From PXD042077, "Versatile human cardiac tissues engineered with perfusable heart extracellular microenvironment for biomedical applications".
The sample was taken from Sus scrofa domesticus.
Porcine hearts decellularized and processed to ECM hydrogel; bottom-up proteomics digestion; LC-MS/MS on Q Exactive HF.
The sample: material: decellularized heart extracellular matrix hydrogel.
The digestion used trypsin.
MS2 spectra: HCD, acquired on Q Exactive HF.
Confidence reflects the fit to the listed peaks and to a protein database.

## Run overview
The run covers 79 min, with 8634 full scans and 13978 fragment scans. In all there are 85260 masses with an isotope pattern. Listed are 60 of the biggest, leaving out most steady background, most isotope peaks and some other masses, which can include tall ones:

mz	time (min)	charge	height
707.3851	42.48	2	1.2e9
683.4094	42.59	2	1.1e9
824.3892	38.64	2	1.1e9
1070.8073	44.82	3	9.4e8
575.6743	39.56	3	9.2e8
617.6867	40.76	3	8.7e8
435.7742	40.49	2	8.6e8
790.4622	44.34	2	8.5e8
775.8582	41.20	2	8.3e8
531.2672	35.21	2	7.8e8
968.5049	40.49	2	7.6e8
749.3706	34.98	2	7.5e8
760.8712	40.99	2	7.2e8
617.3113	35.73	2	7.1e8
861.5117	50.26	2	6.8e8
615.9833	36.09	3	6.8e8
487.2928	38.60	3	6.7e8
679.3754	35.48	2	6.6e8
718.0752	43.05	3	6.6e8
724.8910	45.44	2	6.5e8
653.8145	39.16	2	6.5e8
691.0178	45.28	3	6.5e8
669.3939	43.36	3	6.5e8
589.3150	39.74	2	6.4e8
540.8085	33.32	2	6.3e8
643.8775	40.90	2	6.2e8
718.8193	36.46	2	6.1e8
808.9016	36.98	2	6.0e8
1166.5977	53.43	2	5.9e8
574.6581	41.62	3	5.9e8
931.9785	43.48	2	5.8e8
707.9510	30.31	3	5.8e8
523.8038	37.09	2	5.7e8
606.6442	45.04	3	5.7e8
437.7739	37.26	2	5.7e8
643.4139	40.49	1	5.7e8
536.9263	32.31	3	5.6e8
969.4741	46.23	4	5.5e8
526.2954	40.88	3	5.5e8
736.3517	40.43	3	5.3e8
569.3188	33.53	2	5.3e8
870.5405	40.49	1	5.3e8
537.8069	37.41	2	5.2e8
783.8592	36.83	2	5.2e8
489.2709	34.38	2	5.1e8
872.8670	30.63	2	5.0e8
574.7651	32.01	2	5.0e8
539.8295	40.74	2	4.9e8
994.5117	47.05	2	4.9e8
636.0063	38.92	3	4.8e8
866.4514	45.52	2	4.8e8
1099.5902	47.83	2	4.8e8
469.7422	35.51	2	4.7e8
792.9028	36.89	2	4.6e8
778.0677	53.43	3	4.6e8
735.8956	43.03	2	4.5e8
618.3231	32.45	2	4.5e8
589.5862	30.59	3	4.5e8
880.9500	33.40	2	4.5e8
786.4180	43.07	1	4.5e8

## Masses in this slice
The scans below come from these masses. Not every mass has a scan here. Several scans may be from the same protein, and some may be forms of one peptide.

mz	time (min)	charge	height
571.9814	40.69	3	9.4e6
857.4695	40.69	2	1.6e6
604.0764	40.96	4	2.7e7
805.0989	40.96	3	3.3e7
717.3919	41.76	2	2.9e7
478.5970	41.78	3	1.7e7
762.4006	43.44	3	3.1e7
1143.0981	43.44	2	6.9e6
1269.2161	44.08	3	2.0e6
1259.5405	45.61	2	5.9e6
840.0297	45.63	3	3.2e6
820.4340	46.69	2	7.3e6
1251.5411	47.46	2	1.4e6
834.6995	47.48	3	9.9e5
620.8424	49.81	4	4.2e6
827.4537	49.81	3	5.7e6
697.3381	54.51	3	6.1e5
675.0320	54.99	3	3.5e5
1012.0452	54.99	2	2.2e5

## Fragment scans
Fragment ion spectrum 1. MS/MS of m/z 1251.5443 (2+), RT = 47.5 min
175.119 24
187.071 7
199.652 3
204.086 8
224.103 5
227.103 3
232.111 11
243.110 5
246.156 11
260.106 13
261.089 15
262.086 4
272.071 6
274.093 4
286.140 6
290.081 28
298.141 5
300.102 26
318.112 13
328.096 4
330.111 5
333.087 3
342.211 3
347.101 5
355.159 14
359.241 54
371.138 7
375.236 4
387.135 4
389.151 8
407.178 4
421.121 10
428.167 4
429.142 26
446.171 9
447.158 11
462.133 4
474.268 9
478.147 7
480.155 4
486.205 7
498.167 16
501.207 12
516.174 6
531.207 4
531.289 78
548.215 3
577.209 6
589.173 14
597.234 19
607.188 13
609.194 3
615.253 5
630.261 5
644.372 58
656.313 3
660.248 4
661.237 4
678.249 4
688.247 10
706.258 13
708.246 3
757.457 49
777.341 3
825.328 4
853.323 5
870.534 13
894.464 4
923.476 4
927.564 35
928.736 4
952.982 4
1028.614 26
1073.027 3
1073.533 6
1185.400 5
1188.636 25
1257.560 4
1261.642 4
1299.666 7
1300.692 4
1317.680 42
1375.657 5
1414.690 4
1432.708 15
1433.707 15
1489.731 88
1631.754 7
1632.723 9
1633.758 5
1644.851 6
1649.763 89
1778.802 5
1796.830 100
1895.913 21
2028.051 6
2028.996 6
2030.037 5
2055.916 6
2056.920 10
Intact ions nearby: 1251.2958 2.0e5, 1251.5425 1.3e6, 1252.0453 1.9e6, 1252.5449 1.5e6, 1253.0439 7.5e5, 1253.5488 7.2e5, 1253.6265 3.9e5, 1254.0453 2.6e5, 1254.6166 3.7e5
Best candidate: EGMEC(cam)VFC(cam)GDEC(cam)TGLLLGDLAR
Confidence: confident, 99%
Runners-up: none
Annotation:
| m/z | ion |
|---|---|
| 175.12 | y1 +R |
| 246.16 | y2 +A |
| 359.24 | y3 +L |
| 474.27 | y4 +D |
| 531.29 | y5 +G |
| 644.37 | y6 +L |
| 757.46 | y7 +L |
| 870.53 | y8 +L |
| 927.56 | y9 +G |
| 1028.61 | y10 +T |
| 1188.64 | y11 +C(cam) |
| 1317.68 | y12 +E |
| 1432.71 | y13 +D |
| 1489.73 | y14 +G |
| 1649.76 | y15 +C(cam) |
| 1796.83 | y16 +F |
| 1895.91 | y17 +V |
| 2055.92 | y18 +C(cam) |
| 187.07 | b2 +EG |
| 318.11 | b3 +M |
| 447.16 | b4 +E |
| 607.19 | b5 +C(cam) |
| 706.26 | b6 +V |
| 853.32 | b7 +F |
| 1185.40 | b10 +C(cam)GD |
| 342.21 | y3-NH3 |
| 1299.67 | y12-H2O |
| 1414.69 | y13-H2O |
| 1631.75 | y15-H2O |
| 1632.72 | y15-NH3 |
| 1778.80 | y16-H2O |
| 300.10 | b3-H2O |
| 429.14 | b4-H2O |
| 589.17 | b5-H2O |
| 688.25 | b6-H2O |
| 825.33 | a7 |
| 232.11 | int. C(cam)V-CO |
| 260.11 | int. C(cam)V |
| 261.09 | int. ME |
| 262.09 | int. C(cam)T |
| 272.07 | int. EC(cam)-H2O |
| 286.14 | int. LGD |
| 290.08 | int. EC(cam) |
| 333.09 | int. C(cam)GD |
| 371.14 | int. EC(cam)V-H2O |
| 389.15 | int. EC(cam)V |
| 407.18 | int. C(cam)VF |
| 421.12 | int. MEC(cam) |
| 480.16 | int. FC(cam)GD |
| 1433.71 | y13 iso1 |
| 2056.92 | y18 iso1 |

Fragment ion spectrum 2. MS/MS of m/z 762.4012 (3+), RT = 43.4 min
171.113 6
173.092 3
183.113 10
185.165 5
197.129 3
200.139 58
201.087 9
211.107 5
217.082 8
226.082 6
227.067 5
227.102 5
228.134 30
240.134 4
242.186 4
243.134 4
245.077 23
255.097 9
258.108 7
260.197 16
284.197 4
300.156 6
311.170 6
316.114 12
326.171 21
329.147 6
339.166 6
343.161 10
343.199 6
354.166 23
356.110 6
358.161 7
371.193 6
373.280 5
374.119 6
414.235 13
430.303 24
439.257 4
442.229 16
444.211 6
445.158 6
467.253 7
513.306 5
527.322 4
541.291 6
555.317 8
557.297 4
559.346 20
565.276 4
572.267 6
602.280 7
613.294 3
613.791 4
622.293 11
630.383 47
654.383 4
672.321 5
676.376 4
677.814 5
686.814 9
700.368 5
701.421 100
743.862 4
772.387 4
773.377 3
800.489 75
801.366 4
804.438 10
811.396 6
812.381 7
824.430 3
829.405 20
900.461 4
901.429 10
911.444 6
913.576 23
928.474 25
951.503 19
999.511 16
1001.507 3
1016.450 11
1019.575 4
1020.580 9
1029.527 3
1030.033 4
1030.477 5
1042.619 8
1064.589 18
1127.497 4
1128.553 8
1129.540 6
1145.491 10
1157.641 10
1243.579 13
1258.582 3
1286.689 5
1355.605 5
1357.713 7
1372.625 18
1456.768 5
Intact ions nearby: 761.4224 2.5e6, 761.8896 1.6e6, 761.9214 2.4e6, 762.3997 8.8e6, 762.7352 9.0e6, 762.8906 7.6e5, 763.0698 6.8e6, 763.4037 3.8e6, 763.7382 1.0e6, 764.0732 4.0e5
Best candidate: NLDTQKEVAEDELVAAEGLLK
Confidence: confident, 99%
Runners-up: none
Annotation:
| m/z | ion |
|---|---|
| 260.20 | y2 +LK |
| 373.28 | y3 +L |
| 430.30 | y4 +G |
| 559.35 | y5 +E |
| 630.38 | y6 +A |
| 701.42 | y7 +A |
| 800.49 | y8 +V |
| 913.58 | y9 +L |
| 1042.62 | y10 +E |
| 1157.64 | y11 +D |
| 1286.69 | y12 +E |
| 1357.71 | y13 +A |
| 1029.53 | y19++ |
| 228.13 | b2 +NL |
| 343.16 | b3 +D |
| 444.21 | b4 +T |
| 572.27 | b5 +Q |
| 700.37 | b6 +K |
| 829.41 | b7 +E |
| 928.47 | b8 +V |
| 999.51 | b9 +A |
| 1128.55 | b10 +E |
| 1243.58 | b11 +D |
| 622.29 | b11++ |
| 1372.63 | b12 +E |
| 686.81 | b12++ |
| 242.19 | y2-H2O |
| 211.11 | b2-NH3 |
| 811.40 | b7-H2O |
| 812.38 | b7-NH3 |
| 911.44 | b8-NH3 |
| 613.29 | b11-H2O++ |
| 1355.61 | b12-NH3 |
| 677.81 | b12-H2O++ |
| 200.14 | a2 |
| 171.11 | int. VA |
| 173.09 | int. AE-CO |
| 201.09 | int. AE |
| 217.08 | int. DT |
| 227.07 | int. ED-H2O |
| 243.13 | int. EL |
| 245.08 | int. ED |
| 258.11 | int. AEG |
| 284.20 | int. LVA |
| 300.16 | int. EVA |
| 316.11 | int. AED |
| 329.15 | int. AAEG |
| 356.11 | int. EDE-H2O |
| 358.16 | int. DEL |
| 371.19 | int. VAAE |
| 374.12 | int. EDE |
| 445.16 | int. AEDE |
| 613.79 | b11-H2O++ iso1 |
| 1030.03 | y19++ iso1 |

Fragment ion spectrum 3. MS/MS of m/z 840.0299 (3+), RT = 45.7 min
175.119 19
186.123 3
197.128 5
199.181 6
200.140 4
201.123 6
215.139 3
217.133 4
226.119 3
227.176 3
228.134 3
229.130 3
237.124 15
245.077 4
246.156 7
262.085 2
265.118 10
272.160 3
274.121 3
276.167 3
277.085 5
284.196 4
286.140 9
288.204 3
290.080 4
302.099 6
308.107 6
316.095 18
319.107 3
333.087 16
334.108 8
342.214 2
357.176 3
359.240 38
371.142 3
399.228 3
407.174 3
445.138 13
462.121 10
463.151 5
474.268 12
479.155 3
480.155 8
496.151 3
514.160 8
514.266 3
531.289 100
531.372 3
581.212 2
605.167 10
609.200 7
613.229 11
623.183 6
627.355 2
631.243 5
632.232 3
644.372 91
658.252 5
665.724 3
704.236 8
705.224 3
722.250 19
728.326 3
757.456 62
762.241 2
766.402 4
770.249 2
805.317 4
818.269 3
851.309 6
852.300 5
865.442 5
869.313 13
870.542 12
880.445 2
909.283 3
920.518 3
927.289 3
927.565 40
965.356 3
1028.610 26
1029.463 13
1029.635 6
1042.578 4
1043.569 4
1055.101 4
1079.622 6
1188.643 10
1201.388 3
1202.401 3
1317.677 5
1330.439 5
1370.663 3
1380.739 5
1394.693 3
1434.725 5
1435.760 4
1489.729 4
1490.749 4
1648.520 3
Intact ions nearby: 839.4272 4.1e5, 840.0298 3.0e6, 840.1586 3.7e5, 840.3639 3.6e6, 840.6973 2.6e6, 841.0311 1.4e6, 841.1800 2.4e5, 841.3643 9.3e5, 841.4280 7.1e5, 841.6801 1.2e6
Relative to scan 1, the neutral mass is about 15.99 Da heavier. Recurring here: scan 1's y6, y7, y8, y9, y10, y11, y12 and y14. Shifted by that mass: that scan's b3 to 334.11, b4 to 463.15, b5 to 623.18, b6 to 722.25, b7 to 869.31.
Best candidate: EGM(ox)EC(cam)VFC(cam)GDEC(cam)TGLLLGDLAR
Confidence: confident, 99%
Runners-up: none
Annotation:
| m/z | ion |
|---|---|
| 175.12 | y1 +R |
| 246.16 | y2 +A |
| 359.24 | y3 +L |
| 474.27 | y4 +D |
| 531.29 | y5 +G |
| 644.37 | y6 +L |
| 757.46 | y7 +L |
| 870.54 | y8 +L |
| 927.57 | y9 +G |
| 1028.61 | y10 +T |
| 1188.64 | y11 +C(cam) |
| 1317.68 | y12 +E |
| 1489.73 | y14 +GD |
| 334.11 | b3 +EGM(ox) |
| 463.15 | b4 +E |
| 623.18 | b5 +C(cam) |
| 722.25 | b6 +V |
| 869.31 | b7 +F |
| 1201.39 | b10 +C(cam)GD |
| 1330.44 | b11 +E |
| 229.13 | y2-NH3 |
| 342.21 | y3-NH3 |
| 514.27 | y5-NH3 |
| 316.10 | b3-H2O |
| 445.14 | b4-H2O |
| 605.17 | b5-H2O |
| 658.25 | b6-CH4SO |
| 704.24 | b6-H2O |
| 805.32 | b7-CH4SO |
| 851.31 | b7-H2O |
| 965.36 | b8-CH4SO |
| 199.18 | int. LL-CO |
| 227.18 | int. LL |
| 245.08 | int. DE |
| 262.09 | int. C(cam)T |
| 272.16 | int. TGL |
| 277.09 | int. M(ox)E |
| 284.20 | int. GLL |
| 286.14 | int. LGD |
| 290.08 | int. EC(cam) |
| 302.10 | int. GDE |
| 308.11 | int. FC(cam) |
| 319.11 | int. C(cam)TG |
| 333.09 | int. C(cam)GD |
| 357.18 | int. GDLA |
| 407.17 | int. C(cam)VF |
| 480.16 | int. FC(cam)GD |
| 1202.40 | b10 iso1 |

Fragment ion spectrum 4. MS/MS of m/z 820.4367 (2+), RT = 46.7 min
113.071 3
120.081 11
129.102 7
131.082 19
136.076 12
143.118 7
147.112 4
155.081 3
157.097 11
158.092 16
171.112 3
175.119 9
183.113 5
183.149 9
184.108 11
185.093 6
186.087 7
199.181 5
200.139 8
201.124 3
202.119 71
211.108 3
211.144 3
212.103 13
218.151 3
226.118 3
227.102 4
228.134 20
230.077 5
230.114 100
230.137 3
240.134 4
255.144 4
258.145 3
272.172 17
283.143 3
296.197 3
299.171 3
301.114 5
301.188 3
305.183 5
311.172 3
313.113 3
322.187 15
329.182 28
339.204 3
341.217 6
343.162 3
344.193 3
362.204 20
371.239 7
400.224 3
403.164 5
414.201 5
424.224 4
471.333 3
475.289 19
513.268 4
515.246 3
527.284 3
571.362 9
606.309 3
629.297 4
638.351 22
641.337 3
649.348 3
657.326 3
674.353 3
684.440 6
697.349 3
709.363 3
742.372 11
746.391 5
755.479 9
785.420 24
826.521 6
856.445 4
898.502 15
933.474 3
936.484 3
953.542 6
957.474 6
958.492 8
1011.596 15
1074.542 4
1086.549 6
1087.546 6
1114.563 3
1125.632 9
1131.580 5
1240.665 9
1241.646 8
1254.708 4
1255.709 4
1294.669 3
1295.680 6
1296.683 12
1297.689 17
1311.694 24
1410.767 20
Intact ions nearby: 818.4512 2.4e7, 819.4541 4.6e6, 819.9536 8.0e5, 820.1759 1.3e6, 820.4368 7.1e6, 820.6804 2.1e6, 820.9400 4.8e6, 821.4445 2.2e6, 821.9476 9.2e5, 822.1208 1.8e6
Best candidate: (cam)-TAVADNLLFYLGSAK
Confidence: leaning, 70%
Runners-up: none
Annotation:
| m/z | ion |
|---|---|
| 147.11 | y1 +K |
| 218.15 | y2 +A |
| 305.18 | y3 +S |
| 362.20 | y4 +G |
| 475.29 | y5 +L |
| 638.35 | y6 +Y |
| 785.42 | y7 +F |
| 898.50 | y8 +L |
| 1011.60 | y9 +L |
| 1125.63 | y10 +N |
| 1240.67 | y11 +D |
| 1311.69 | y12 +A |
| 1410.77 | y13 +V |
| 230.11 | b2 +(cam)-TA |
| 329.18 | b3 +V |
| 400.22 | b4 +A |
| 515.25 | b5 +D |
| 742.37 | b7 +NL |
| 129.10 | y1-H2O |
| 200.14 | y2-H2O |
| 201.12 | y2-NH3 |
| 344.19 | y4-H2O |
| 1294.67 | y12-NH3 |
| 212.10 | b2-H2O |
| 311.17 | b3-H2O |
| 131.08 | a1 |
| 202.12 | a2 |
| 301.19 | a3 |
| 143.12 | int. AV-CO |
| 171.11 | int. AV |
| 228.13 | int. NL |
| 230.08 | int. DN |
| 240.13 | int. LGS-H2O |
| 258.15 | int. LGS |
| 301.11 | int. ADN |
| 341.22 | int. NLL |
| 343.16 | int. DNL |
| 414.20 | int. ADNL |
| 424.22 | int. LFY |
| 120.08 | imm F |
| 136.08 | imm Y |

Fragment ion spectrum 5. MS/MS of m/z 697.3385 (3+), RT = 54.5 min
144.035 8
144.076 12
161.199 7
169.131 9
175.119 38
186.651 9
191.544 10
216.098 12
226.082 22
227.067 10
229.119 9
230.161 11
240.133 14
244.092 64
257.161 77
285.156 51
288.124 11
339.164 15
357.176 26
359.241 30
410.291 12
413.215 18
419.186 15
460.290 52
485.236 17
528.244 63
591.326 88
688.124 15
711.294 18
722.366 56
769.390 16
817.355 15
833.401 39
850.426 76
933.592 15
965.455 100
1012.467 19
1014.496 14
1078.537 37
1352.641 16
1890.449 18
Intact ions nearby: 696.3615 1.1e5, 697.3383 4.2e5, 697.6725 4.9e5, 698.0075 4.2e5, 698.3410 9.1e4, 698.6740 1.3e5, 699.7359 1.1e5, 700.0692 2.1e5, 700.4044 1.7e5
Best candidate: (cam)-NLQDLQNEIDQMMTALR
Confidence: leaning, 70%
Runners-up: none
Annotation:
| m/z | ion |
|---|---|
| 175.12 | y1 +R |
| 359.24 | y3 +AL |
| 460.29 | y4 +T |
| 591.33 | y5 +M |
| 722.37 | y6 +M |
| 850.43 | y7 +Q |
| 965.46 | y8 +D |
| 1078.54 | y9 +I |
| 285.16 | b2 +(cam)-NL |
| 413.22 | b3 +Q |
| 528.24 | b4 +D |
| 769.39 | b6 +LQ |
| 1012.47 | b8 +NE |
| 833.40 | y7-NH3 |
| 144.08 | a1 |
| 257.16 | a2 |
| 216.10 | int. QD-CO |
| 229.12 | int. DL |
| 244.09 | int. QD |
| 357.18 | int. LQD |
| 485.24 | int. QDLQ |

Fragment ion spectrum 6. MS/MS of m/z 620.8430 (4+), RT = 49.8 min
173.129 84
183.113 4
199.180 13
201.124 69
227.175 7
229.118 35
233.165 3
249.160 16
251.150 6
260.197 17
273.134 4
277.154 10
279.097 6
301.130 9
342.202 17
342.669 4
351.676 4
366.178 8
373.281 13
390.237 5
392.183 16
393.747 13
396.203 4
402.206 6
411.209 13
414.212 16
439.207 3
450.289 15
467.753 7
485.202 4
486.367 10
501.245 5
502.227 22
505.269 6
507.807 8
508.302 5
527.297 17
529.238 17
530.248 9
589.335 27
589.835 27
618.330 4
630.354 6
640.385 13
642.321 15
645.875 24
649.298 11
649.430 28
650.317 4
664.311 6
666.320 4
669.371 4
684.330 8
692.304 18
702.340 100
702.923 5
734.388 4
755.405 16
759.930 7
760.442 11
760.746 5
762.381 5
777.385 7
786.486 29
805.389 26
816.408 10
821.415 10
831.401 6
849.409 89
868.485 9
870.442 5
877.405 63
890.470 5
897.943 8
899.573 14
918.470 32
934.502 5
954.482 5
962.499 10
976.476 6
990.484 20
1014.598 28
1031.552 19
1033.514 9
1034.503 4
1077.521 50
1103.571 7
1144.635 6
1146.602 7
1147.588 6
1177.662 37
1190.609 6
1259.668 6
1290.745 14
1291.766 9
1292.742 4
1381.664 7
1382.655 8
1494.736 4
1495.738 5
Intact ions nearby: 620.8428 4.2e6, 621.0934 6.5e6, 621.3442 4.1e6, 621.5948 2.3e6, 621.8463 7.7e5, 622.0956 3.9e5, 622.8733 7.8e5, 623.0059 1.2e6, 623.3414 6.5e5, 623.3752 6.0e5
Best candidate: TVTREDFLDILYDIHYILIK
Confidence: confident, 99%
Runners-up: none
Annotation:
| m/z | ion |
|---|---|
| 260.20 | y2 +IK |
| 373.28 | y3 +L |
| 486.37 | y4 +I |
| 649.43 | y5 +Y |
| 786.49 | y6 +H |
| 393.75 | y6++ |
| 899.57 | y7 +I |
| 450.29 | y7++ |
| 1014.60 | y8 +D |
| 507.81 | y8++ |
| 1177.66 | y9 +Y |
| 589.34 | y9++ |
| 1290.75 | y10 +L |
| 645.88 | y10++ |
| 759.93 | y12++ +DI |
| 760.75 | y18+++ |
| 201.12 | b2 +TV |
| 702.34 | b6 |
| 351.68 | b6++ |
| 849.41 | b7 +F |
| 962.50 | b8 +L |
| 1077.52 | b9 +D |
| 1190.61 | b10 +I |
| 183.11 | b2-H2O |
| 684.33 | b6-H2O |
| 342.67 | b6-H2O++ |
| 831.40 | b7-H2O |
| 173.13 | a2 |
| 821.42 | a7 |
| 934.50 | a8 |
| 199.18 | int. IL-CO |
| 227.18 | int. IL |
| 229.12 | int. LD |
| 249.16 | int. LY-CO |
| 251.15 | int. IH |
| 273.13 | int. HY-CO |
| 277.15 | int. LY |
| 279.10 | int. YD |
| 301.13 | int. HY |
| 342.20 | int. LDI |
| 366.18 | int. DIH |
| 390.24 | int. ILY |
| 392.18 | int. LYD |
| 414.21 | int. IHY |
| 502.23 | int. TRED |
| 505.27 | int. DILY |
| 527.30 | int. IHYI |
| 529.24 | int. YDIH |
| 589.84 | y9++ iso1 |

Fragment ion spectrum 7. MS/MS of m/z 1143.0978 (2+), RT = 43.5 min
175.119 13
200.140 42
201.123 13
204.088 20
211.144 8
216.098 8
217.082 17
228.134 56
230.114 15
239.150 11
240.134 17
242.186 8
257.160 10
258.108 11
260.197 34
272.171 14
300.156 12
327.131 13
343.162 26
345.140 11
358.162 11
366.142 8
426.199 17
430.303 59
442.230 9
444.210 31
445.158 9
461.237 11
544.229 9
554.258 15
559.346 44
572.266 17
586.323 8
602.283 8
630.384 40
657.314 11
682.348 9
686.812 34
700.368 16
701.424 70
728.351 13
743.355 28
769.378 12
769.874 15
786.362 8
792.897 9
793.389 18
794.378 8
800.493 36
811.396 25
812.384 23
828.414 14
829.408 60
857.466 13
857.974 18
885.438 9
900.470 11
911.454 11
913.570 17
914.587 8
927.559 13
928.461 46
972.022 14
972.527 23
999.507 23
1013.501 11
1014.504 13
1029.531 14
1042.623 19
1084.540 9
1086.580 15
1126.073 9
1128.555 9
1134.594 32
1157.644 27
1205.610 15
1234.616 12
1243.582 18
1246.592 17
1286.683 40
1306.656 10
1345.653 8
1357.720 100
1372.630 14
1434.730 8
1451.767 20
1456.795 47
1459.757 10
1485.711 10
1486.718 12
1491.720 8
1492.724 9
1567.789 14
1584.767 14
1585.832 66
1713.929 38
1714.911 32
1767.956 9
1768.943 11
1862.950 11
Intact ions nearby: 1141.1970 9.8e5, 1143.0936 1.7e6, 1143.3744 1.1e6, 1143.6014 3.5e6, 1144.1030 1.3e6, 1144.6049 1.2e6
Same neutral mass as scan 2, in a different charge state and at about the same time. Shared peaks include that scan's y7, y8, y9, y10, y11, y12, y13 and y19++.
Best candidate: NLDTQKEVAEDELVAAEGLLK
Confidence: confident, 99%
Runners-up: none
Annotation:
| m/z | ion |
|---|---|
| 260.20 | y2 +LK |
| 430.30 | y4 +GL |
| 559.35 | y5 +E |
| 630.38 | y6 +A |
| 701.42 | y7 +A |
| 800.49 | y8 +V |
| 913.57 | y9 +L |
| 1042.62 | y10 +E |
| 1157.64 | y11 +D |
| 1286.68 | y12 +E |
| 1357.72 | y13 +A |
| 1456.80 | y14 +V |
| 1585.83 | y15 +E |
| 1713.93 | y16 +K |
| 857.47 | y16++ |
| 972.02 | y18++ +TQ |
| 1029.53 | y19++ +D |
| 228.13 | b2 +NL |
| 343.16 | b3 +D |
| 444.21 | b4 +T |
| 572.27 | b5 +Q |
| 700.37 | b6 +K |
| 829.41 | b7 +E |
| 928.46 | b8 +V |
| 999.51 | b9 +A |
| 1128.56 | b10 +E |
| 1243.58 | b11 +D |
| 1372.63 | b12 +E |
| 686.81 | b12++ |
| 1485.71 | b13 +L |
| 743.36 | b13++ |
| 1584.77 | b14 +V |
| 792.90 | b14++ |
| 828.41 | b15++ +A |
| 1013.50 | b19++ |
| 242.19 | y2-H2O |
| 426.20 | b4-H2O |
| 554.26 | b5-H2O |
| 682.35 | b6-H2O |
| 811.40 | b7-H2O |
| 812.38 | b7-NH3 |
| 911.45 | b8-NH3 |
| 200.14 | a2 |
| 1134.59 | p-NH3++ |
| 217.08 | int. DT |
| 230.11 | int. TQ |
| 257.16 | int. QK |
| 258.11 | int. AEG |
| 300.16 | int. EVA |
| 327.13 | int. DTQ-H2O |
| 345.14 | int. DTQ |
| 358.16 | int. DEL |
| 445.16 | int. AEDE |
| 857.97 | y16++ iso1 |
| 972.53 | y18++ iso1 |
| 1486.72 | b13 iso1 |

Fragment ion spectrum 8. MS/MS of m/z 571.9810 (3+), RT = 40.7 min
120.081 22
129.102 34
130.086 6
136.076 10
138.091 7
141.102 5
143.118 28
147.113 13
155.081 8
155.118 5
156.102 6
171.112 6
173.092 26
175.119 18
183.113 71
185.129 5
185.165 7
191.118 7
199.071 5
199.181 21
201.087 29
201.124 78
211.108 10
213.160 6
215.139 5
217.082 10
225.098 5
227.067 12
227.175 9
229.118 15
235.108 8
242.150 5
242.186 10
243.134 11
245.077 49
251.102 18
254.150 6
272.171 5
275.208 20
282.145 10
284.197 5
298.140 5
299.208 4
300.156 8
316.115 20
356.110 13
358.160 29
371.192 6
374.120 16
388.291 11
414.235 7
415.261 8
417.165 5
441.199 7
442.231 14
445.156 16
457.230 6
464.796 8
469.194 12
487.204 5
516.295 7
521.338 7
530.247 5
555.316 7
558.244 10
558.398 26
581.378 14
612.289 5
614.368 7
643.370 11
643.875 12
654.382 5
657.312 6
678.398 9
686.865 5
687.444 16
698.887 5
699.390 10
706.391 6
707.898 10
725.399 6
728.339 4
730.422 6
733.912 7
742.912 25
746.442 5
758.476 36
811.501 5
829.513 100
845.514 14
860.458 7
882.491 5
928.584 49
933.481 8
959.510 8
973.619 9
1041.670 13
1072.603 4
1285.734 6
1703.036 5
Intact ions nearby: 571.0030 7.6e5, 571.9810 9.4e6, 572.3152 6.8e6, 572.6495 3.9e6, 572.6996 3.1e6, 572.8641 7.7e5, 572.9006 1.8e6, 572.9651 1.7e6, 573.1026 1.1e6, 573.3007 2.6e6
Best candidate: EVAEDELVAAEGLLKK
Confidence: confident, 99%
Runners-up: none
Annotation:
| m/z | ion |
|---|---|
| 147.11 | y1 +K |
| 275.21 | y2 +K |
| 388.29 | y3 +L |
| 558.40 | y5 +GL |
| 687.44 | y6 +E |
| 758.48 | y7 +A |
| 829.51 | y8 +A |
| 415.26 | y8++ |
| 928.58 | y9 +V |
| 464.80 | y9++ |
| 1041.67 | y10 +L |
| 521.34 | y10++ |
| 1285.73 | y12 +DE |
| 643.37 | y12++ |
| 707.90 | y13++ +E |
| 229.12 | b2 +EV |
| 300.16 | b3 +A |
| 129.10 | y1-H2O |
| 130.09 | y1-NH3 |
| 811.50 | y8-H2O |
| 698.89 | y13-H2O++ |
| 211.11 | b2-H2O |
| 282.15 | b3-H2O |
| 201.12 | a2 |
| 242.15 | int. VAA |
| 284.20 | int. LVA |
| 316.12 | int. AED |
| 356.11 | int. EDE-H2O |
| 358.16 | int. DEL |
| 371.19 | int. VAAE |
| 374.12 | int. EDE |
| 445.16 | int. AEDE |
| 457.23 | int. DELV |
| 487.20 | int. EDEL |
| 643.88 | y12++ iso1 |

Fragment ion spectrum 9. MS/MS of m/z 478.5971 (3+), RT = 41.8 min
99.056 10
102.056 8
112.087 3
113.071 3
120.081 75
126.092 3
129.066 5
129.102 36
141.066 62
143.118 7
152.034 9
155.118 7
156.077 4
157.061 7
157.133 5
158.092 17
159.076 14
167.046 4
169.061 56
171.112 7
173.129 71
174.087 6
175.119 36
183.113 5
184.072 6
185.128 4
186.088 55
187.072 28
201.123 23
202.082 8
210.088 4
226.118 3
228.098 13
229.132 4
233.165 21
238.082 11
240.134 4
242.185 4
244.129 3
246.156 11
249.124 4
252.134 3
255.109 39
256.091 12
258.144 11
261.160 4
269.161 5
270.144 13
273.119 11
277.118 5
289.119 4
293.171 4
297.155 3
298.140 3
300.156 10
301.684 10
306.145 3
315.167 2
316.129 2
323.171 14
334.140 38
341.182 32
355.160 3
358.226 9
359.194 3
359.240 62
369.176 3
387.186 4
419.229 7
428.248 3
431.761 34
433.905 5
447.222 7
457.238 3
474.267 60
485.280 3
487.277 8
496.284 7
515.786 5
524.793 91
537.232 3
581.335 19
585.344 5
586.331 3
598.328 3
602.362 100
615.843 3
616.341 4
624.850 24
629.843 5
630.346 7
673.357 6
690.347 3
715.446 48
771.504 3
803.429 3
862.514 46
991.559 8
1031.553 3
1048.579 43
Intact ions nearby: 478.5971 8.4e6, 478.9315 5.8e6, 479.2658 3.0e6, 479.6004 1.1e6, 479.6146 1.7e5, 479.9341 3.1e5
Best candidate: ANSLGEFIKDLAR
Confidence: confident, 99%
Runners-up: none
Annotation:
| m/z | ion |
|---|---|
| 175.12 | y1 +R |
| 246.16 | y2 +A |
| 359.24 | y3 +L |
| 474.27 | y4 +D |
| 602.36 | y5 +K |
| 301.68 | y5++ |
| 715.45 | y6 +I |
| 358.23 | y6++ |
| 862.51 | y7 +F |
| 431.76 | y7++ |
| 991.56 | y8 +E |
| 496.28 | y8++ |
| 1048.58 | y9 +G |
| 524.79 | y9++ |
| 581.34 | y10++ +L |
| 624.85 | y11++ +S |
| 186.09 | b2 +AN |
| 273.12 | b3 +S |
| 229.13 | y2-NH3 |
| 457.24 | y4-NH3 |
| 293.17 | y5-NH3++ |
| 487.28 | y8-H2O++ |
| 1031.55 | y9-NH3 |
| 515.79 | y9-H2O++ |
| 615.84 | y11-H2O++ |
| 616.34 | y11-NH3++ |
| 673.36 | y12-NH3++ |
| 169.06 | b2-NH3 |
| 255.11 | b3-H2O |
| 256.09 | b3-NH3 |
| 369.18 | b4-NH3 |
| 158.09 | a2 |
| 143.12 | int. LG-CO |
| 157.13 | int. LA-CO |
| 159.08 | int. GE-CO |
| 171.11 | int. LG |
| 173.13 | int. SL-CO |
| 174.09 | int. NS-CO |
| 183.11 | int. SL-H2O |
| 184.07 | int. NS-H2O |
| 185.13 | int. LA |
| 187.07 | int. GE |
| 201.12 | int. SL |
| 202.08 | int. NS |
| 233.17 | int. FI-CO |
| 240.13 | int. SLG-H2O |
| 242.19 | int. IK |
| 244.13 | int. KD |
| 249.12 | int. EF-CO |
| 258.14 | int. SLG |
| 261.16 | int. FI |
| 277.12 | int. EF |
| 297.16 | int. NSL-H2O |
| 300.16 | int. LGE |
| 315.17 | int. NSL |
| 316.13 | int. GEF-H2O |
| 334.14 | int. GEF |
| 387.19 | int. SLGE |
| 428.25 | int. KDLA |
| 447.22 | int. LGEF |
| 102.06 | imm E |
| 112.09 | imm R-NH3 |
| 120.08 | imm F |

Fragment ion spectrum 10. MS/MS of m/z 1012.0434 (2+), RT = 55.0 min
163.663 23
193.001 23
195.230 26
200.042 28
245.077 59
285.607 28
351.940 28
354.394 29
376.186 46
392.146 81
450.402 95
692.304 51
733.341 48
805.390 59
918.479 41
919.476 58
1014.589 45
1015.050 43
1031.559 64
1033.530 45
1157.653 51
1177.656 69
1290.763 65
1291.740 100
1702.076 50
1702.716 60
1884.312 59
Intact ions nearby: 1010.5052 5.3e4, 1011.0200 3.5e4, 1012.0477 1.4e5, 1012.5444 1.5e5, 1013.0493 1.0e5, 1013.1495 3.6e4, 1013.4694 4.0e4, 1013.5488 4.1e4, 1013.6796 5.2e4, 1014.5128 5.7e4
Against scan 6, the neutral mass is about 457.27 Da lighter. Shared peaks include that scan's y8, y9 and y10. Moved by the same mass: scan 6's b6 to 245.08 (b2 here), b7 to 392.15 (b3 here), b10 to 733.34 (b6 here).
Best candidate: EDFLDILYDIHYILIK
Confidence: fairly confident, 90%
Runners-up: none
Annotation:
| m/z | ion |
|---|---|
| 1014.59 | y8 |
| 1177.66 | y9 +Y |
| 1290.76 | y10 +L |
| 245.08 | b2 +ED |
| 392.15 | b3 +F |
| 733.34 | b6 +LDI |
| 376.19 | int. DFL |

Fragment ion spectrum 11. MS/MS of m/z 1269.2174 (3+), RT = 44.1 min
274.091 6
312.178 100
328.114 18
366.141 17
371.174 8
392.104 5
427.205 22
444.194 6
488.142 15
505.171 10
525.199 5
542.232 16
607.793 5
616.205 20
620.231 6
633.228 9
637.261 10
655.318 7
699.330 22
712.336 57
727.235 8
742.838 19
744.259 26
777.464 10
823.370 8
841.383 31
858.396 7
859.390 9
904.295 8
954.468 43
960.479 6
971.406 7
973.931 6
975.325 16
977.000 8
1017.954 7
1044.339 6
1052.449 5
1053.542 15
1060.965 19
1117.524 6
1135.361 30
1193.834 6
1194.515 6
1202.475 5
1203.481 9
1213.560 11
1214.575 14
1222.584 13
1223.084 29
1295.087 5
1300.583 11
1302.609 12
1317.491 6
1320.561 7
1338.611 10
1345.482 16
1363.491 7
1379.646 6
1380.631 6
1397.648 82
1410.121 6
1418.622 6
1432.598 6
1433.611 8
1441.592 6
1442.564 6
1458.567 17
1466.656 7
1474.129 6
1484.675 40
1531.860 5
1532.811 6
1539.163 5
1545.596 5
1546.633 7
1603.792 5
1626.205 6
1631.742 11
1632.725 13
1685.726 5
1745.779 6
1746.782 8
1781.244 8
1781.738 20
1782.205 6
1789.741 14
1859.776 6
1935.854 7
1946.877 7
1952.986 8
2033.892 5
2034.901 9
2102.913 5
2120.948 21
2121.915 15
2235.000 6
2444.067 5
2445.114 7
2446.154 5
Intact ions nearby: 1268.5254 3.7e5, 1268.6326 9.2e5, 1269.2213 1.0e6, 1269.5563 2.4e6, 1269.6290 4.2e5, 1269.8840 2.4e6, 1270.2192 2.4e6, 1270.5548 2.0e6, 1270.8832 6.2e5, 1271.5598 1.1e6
Best candidate: (cam)-GLPDDC(cam)QQC(cam)AC(cam)PLISSSNNFSPSC(cam)VLEGLDDHR
Confidence: leaning, 65%
Runners-up: none
Annotation:
| m/z | ion |
|---|---|
| 312.18 | y2 +HR |
| 427.21 | y3 +D |
| 542.23 | y4 +D |
| 655.32 | y5 +L |
| 712.34 | y6 +G |
| 841.38 | y7 +E |
| 954.47 | y8 +L |
| 1053.54 | y9 +V |
| 1213.56 | y10 +C(cam) |
| 1300.58 | y11 +S |
| 1397.65 | y12 +P |
| 699.33 | y12++ |
| 1484.68 | y13 +S |
| 742.84 | y13++ |
| 1631.74 | y14 +F |
| 1745.78 | y15 +N |
| 1946.88 | y17 +SN |
| 973.93 | y17++ |
| 2033.89 | y18 +S |
| 2120.95 | y19 +S |
| 1060.97 | y19++ |
| 1117.52 | y20++ +I |
| 1222.58 | y22++ +PL |
| 1302.61 | y23++ +C(cam) |
| 1626.21 | y28++ |
| 1789.74 | y31++ +PDD |
| 971.41 | b8 |
| 1202.48 | b10 +C(cam)A |
| 1685.73 | b14 |
| 1859.78 | b16 +SS |
| 525.20 | y4-NH3 |
| 823.37 | y7-H2O |
| 1379.65 | y12-H2O |
| 1380.63 | y12-NH3 |
| 1466.66 | y13-H2O |
| 2102.91 | y19-H2O |
| 1052.45 | y19-NH3++ |
| 1781.24 | y31-NH3++ |
| 1345.48 | b11-NH3 |
| 328.11 | int. PDD |
| 371.17 | int. C(cam)PL |
| 392.10 | int. C(cam)AC(cam) |
| 444.19 | int. PSC(cam)V |
| 488.14 | int. PDDC(cam) |
| 616.21 | int. PDDC(cam)Q |
| 744.26 | int. PDDC(cam)QQ |
| 1223.08 | y22++ iso1 |
| 1746.78 | y15 iso1 |
| 1781.74 | y31-NH3++ iso1 |
| 2034.90 | y18 iso1 |

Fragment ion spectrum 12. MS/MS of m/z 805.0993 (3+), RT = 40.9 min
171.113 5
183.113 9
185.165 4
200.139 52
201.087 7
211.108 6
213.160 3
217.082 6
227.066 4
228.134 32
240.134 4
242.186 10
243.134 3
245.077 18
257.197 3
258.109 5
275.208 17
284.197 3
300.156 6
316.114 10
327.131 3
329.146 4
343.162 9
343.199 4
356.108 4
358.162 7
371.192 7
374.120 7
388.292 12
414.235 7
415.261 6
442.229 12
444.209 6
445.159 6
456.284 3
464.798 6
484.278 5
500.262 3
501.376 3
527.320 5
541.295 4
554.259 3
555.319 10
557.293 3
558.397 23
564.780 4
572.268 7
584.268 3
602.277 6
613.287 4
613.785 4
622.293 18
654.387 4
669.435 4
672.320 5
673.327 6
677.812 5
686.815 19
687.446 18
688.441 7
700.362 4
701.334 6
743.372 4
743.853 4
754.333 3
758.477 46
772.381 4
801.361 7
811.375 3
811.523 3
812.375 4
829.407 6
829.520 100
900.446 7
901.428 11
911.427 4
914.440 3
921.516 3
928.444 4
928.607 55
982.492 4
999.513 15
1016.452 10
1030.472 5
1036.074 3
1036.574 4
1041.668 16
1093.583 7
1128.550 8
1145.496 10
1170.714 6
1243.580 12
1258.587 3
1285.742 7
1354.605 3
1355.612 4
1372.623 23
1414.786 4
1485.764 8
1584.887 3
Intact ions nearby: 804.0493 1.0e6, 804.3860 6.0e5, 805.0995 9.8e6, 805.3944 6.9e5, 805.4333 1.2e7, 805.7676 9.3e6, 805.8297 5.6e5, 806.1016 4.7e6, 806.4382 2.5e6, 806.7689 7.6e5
Compared with scan 2, the neutral mass is about 128.09 Da heavier. The peaks in common include that scan's b6, b7, b9, b10, b11, b11++, b12 and b12++. Shifted by that mass: scan 2's y2 to 388.29 (y3 here), y3 to 501.38 (y4 here), y4 to 558.40 (y5 here), y5 to 687.45 (y6 here), y6 to 758.48 (y7 here).
Best candidate: NLDTQKEVAEDELVAAEGLLKK
Confidence: confident, 98%
Runners-up: none
Annotation:
| m/z | ion |
|---|---|
| 275.21 | y2 +KK |
| 388.29 | y3 +L |
| 501.38 | y4 +L |
| 558.40 | y5 +G |
| 687.45 | y6 +E |
| 758.48 | y7 +A |
| 829.52 | y8 +A |
| 415.26 | y8++ |
| 464.80 | y9++ +V |
| 1041.67 | y10 +L |
| 1170.71 | y11 +E |
| 1285.74 | y12 +D |
| 1414.79 | y13 +E |
| 1584.89 | y15 +VA |
| 921.52 | y17++ +KE |
| 1036.07 | y19++ +TQ |
| 1093.58 | y20++ +D |
| 228.13 | b2 +NL |
| 343.16 | b3 +D |
| 444.21 | b4 +T |
| 572.27 | b5 +Q |
| 700.36 | b6 +K |
| 829.41 | b7 +E |
| 999.51 | b9 +VA |
| 500.26 | b9++ |
| 1128.55 | b10 +E |
| 564.78 | b10++ |
| 1243.58 | b11 +D |
| 622.29 | b11++ |
| 1372.62 | b12 +E |
| 686.82 | b12++ |
| 928.44 | b17++ |
| 257.20 | y2-H2O |
| 669.44 | y6-H2O |
| 456.28 | y9-NH3++ |
| 211.11 | b2-NH3 |
| 554.26 | b5-H2O |
| 812.38 | b7-NH3 |
| 982.49 | b9-NH3 |
| 613.29 | b11-H2O++ |
| 613.79 | b11-NH3++ |
| 1354.61 | b12-H2O |
| 1355.61 | b12-NH3 |
| 677.81 | b12-H2O++ |
| 200.14 | a2 |
| 171.11 | int. VA |
| 185.17 | int. LV-CO |
| 201.09 | int. AE |
| 213.16 | int. LV |
| 217.08 | int. DT |
| 227.07 | int. ED-H2O |
| 242.19 | int. LK |
| 243.13 | int. EL |
| 245.08 | int. ED |
| 258.11 | int. AEG |
| 284.20 | int. LVA |
| 300.16 | int. EVA |
| 316.11 | int. AED |
| 329.15 | int. AAEG |
| 356.11 | int. EDE-H2O |
| 358.16 | int. DEL |
| 371.19 | int. VAAE |
| 374.12 | int. EDE |
| 445.16 | int. AEDE |
| 1036.57 | y19++ iso1 |

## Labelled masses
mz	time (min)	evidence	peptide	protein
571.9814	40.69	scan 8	EVAEDELVAAEGLLKK	Laminin subunit alpha-2 (A0A8D1EP26)
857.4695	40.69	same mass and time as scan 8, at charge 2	EVAEDELVAAEGLLKK	Laminin subunit alpha-2 (A0A8D1EP26)
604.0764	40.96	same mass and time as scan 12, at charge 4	NLDTQKEVAEDELVAAEGLLKK	Laminin subunit alpha-2 (A0A8D1EP26)
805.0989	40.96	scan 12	NLDTQKEVAEDELVAAEGLLKK	Laminin subunit alpha-2 (A0A8D1EP26)
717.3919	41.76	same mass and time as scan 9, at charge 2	ANSLGEFIKDLAR	Laminin subunit alpha-2 (A0A8D1EP26)
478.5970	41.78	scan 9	ANSLGEFIKDLAR	Laminin subunit alpha-2 (A0A8D1EP26)
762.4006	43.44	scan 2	NLDTQKEVAEDELVAAEGLLK	Laminin subunit alpha-2 (A0A8D1EP26)
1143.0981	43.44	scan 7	NLDTQKEVAEDELVAAEGLLK	Laminin subunit alpha-2 (A0A8D1EP26)
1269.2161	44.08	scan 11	(cam)-GLPDDC(cam)QQC(cam)AC(cam)PLISSSNNFSPSC(cam)VLEGLDDHR (uncertain)	Laminin subunit alpha-2 (A0A8D1EP26), if the peptide is right
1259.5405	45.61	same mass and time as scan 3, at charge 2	EGM(ox)EC(cam)VFC(cam)GDEC(cam)TGLLLGDLAR	Laminin subunit alpha-2 (A0A8D1EP26)
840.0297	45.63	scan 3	EGM(ox)EC(cam)VFC(cam)GDEC(cam)TGLLLGDLAR	Laminin subunit alpha-2 (A0A8D1EP26)
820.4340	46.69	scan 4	(cam)-TAVADNLLFYLGSAK (uncertain)	Laminin subunit alpha-2 (A0A8D1EP26), if the peptide is right
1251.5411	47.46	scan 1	EGMEC(cam)VFC(cam)GDEC(cam)TGLLLGDLAR	Laminin subunit alpha-2 (A0A8D1EP26)
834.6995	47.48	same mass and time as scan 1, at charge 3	EGMEC(cam)VFC(cam)GDEC(cam)TGLLLGDLAR	Laminin subunit alpha-2 (A0A8D1EP26)
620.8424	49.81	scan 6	TVTREDFLDILYDIHYILIK	Laminin subunit alpha-2 (A0A8D1EP26)
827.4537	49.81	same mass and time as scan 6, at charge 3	TVTREDFLDILYDIHYILIK	Laminin subunit alpha-2 (A0A8D1EP26)
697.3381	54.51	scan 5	(cam)-NLQDLQNEIDQMMTALR (uncertain)	Laminin subunit alpha-2 (A0A8D1EP26), if the peptide is right
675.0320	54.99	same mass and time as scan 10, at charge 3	EDFLDILYDIHYILIK	Laminin subunit alpha-2 (A0A8D1EP26)
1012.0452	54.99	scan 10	EDFLDILYDIHYILIK	Laminin subunit alpha-2 (A0A8D1EP26)

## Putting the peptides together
- Scans 1, 2, 3, 6, 7, 8, 9, 10 and 12: 7 peptides of Laminin subunit alpha-2 (A0A8D1EP26). These scans cover residues 1328-1347, 1572-1593, 1680-1692 and 1737-1758 of its 3128 residues. Scans 4, 5 and 11 may belong here too.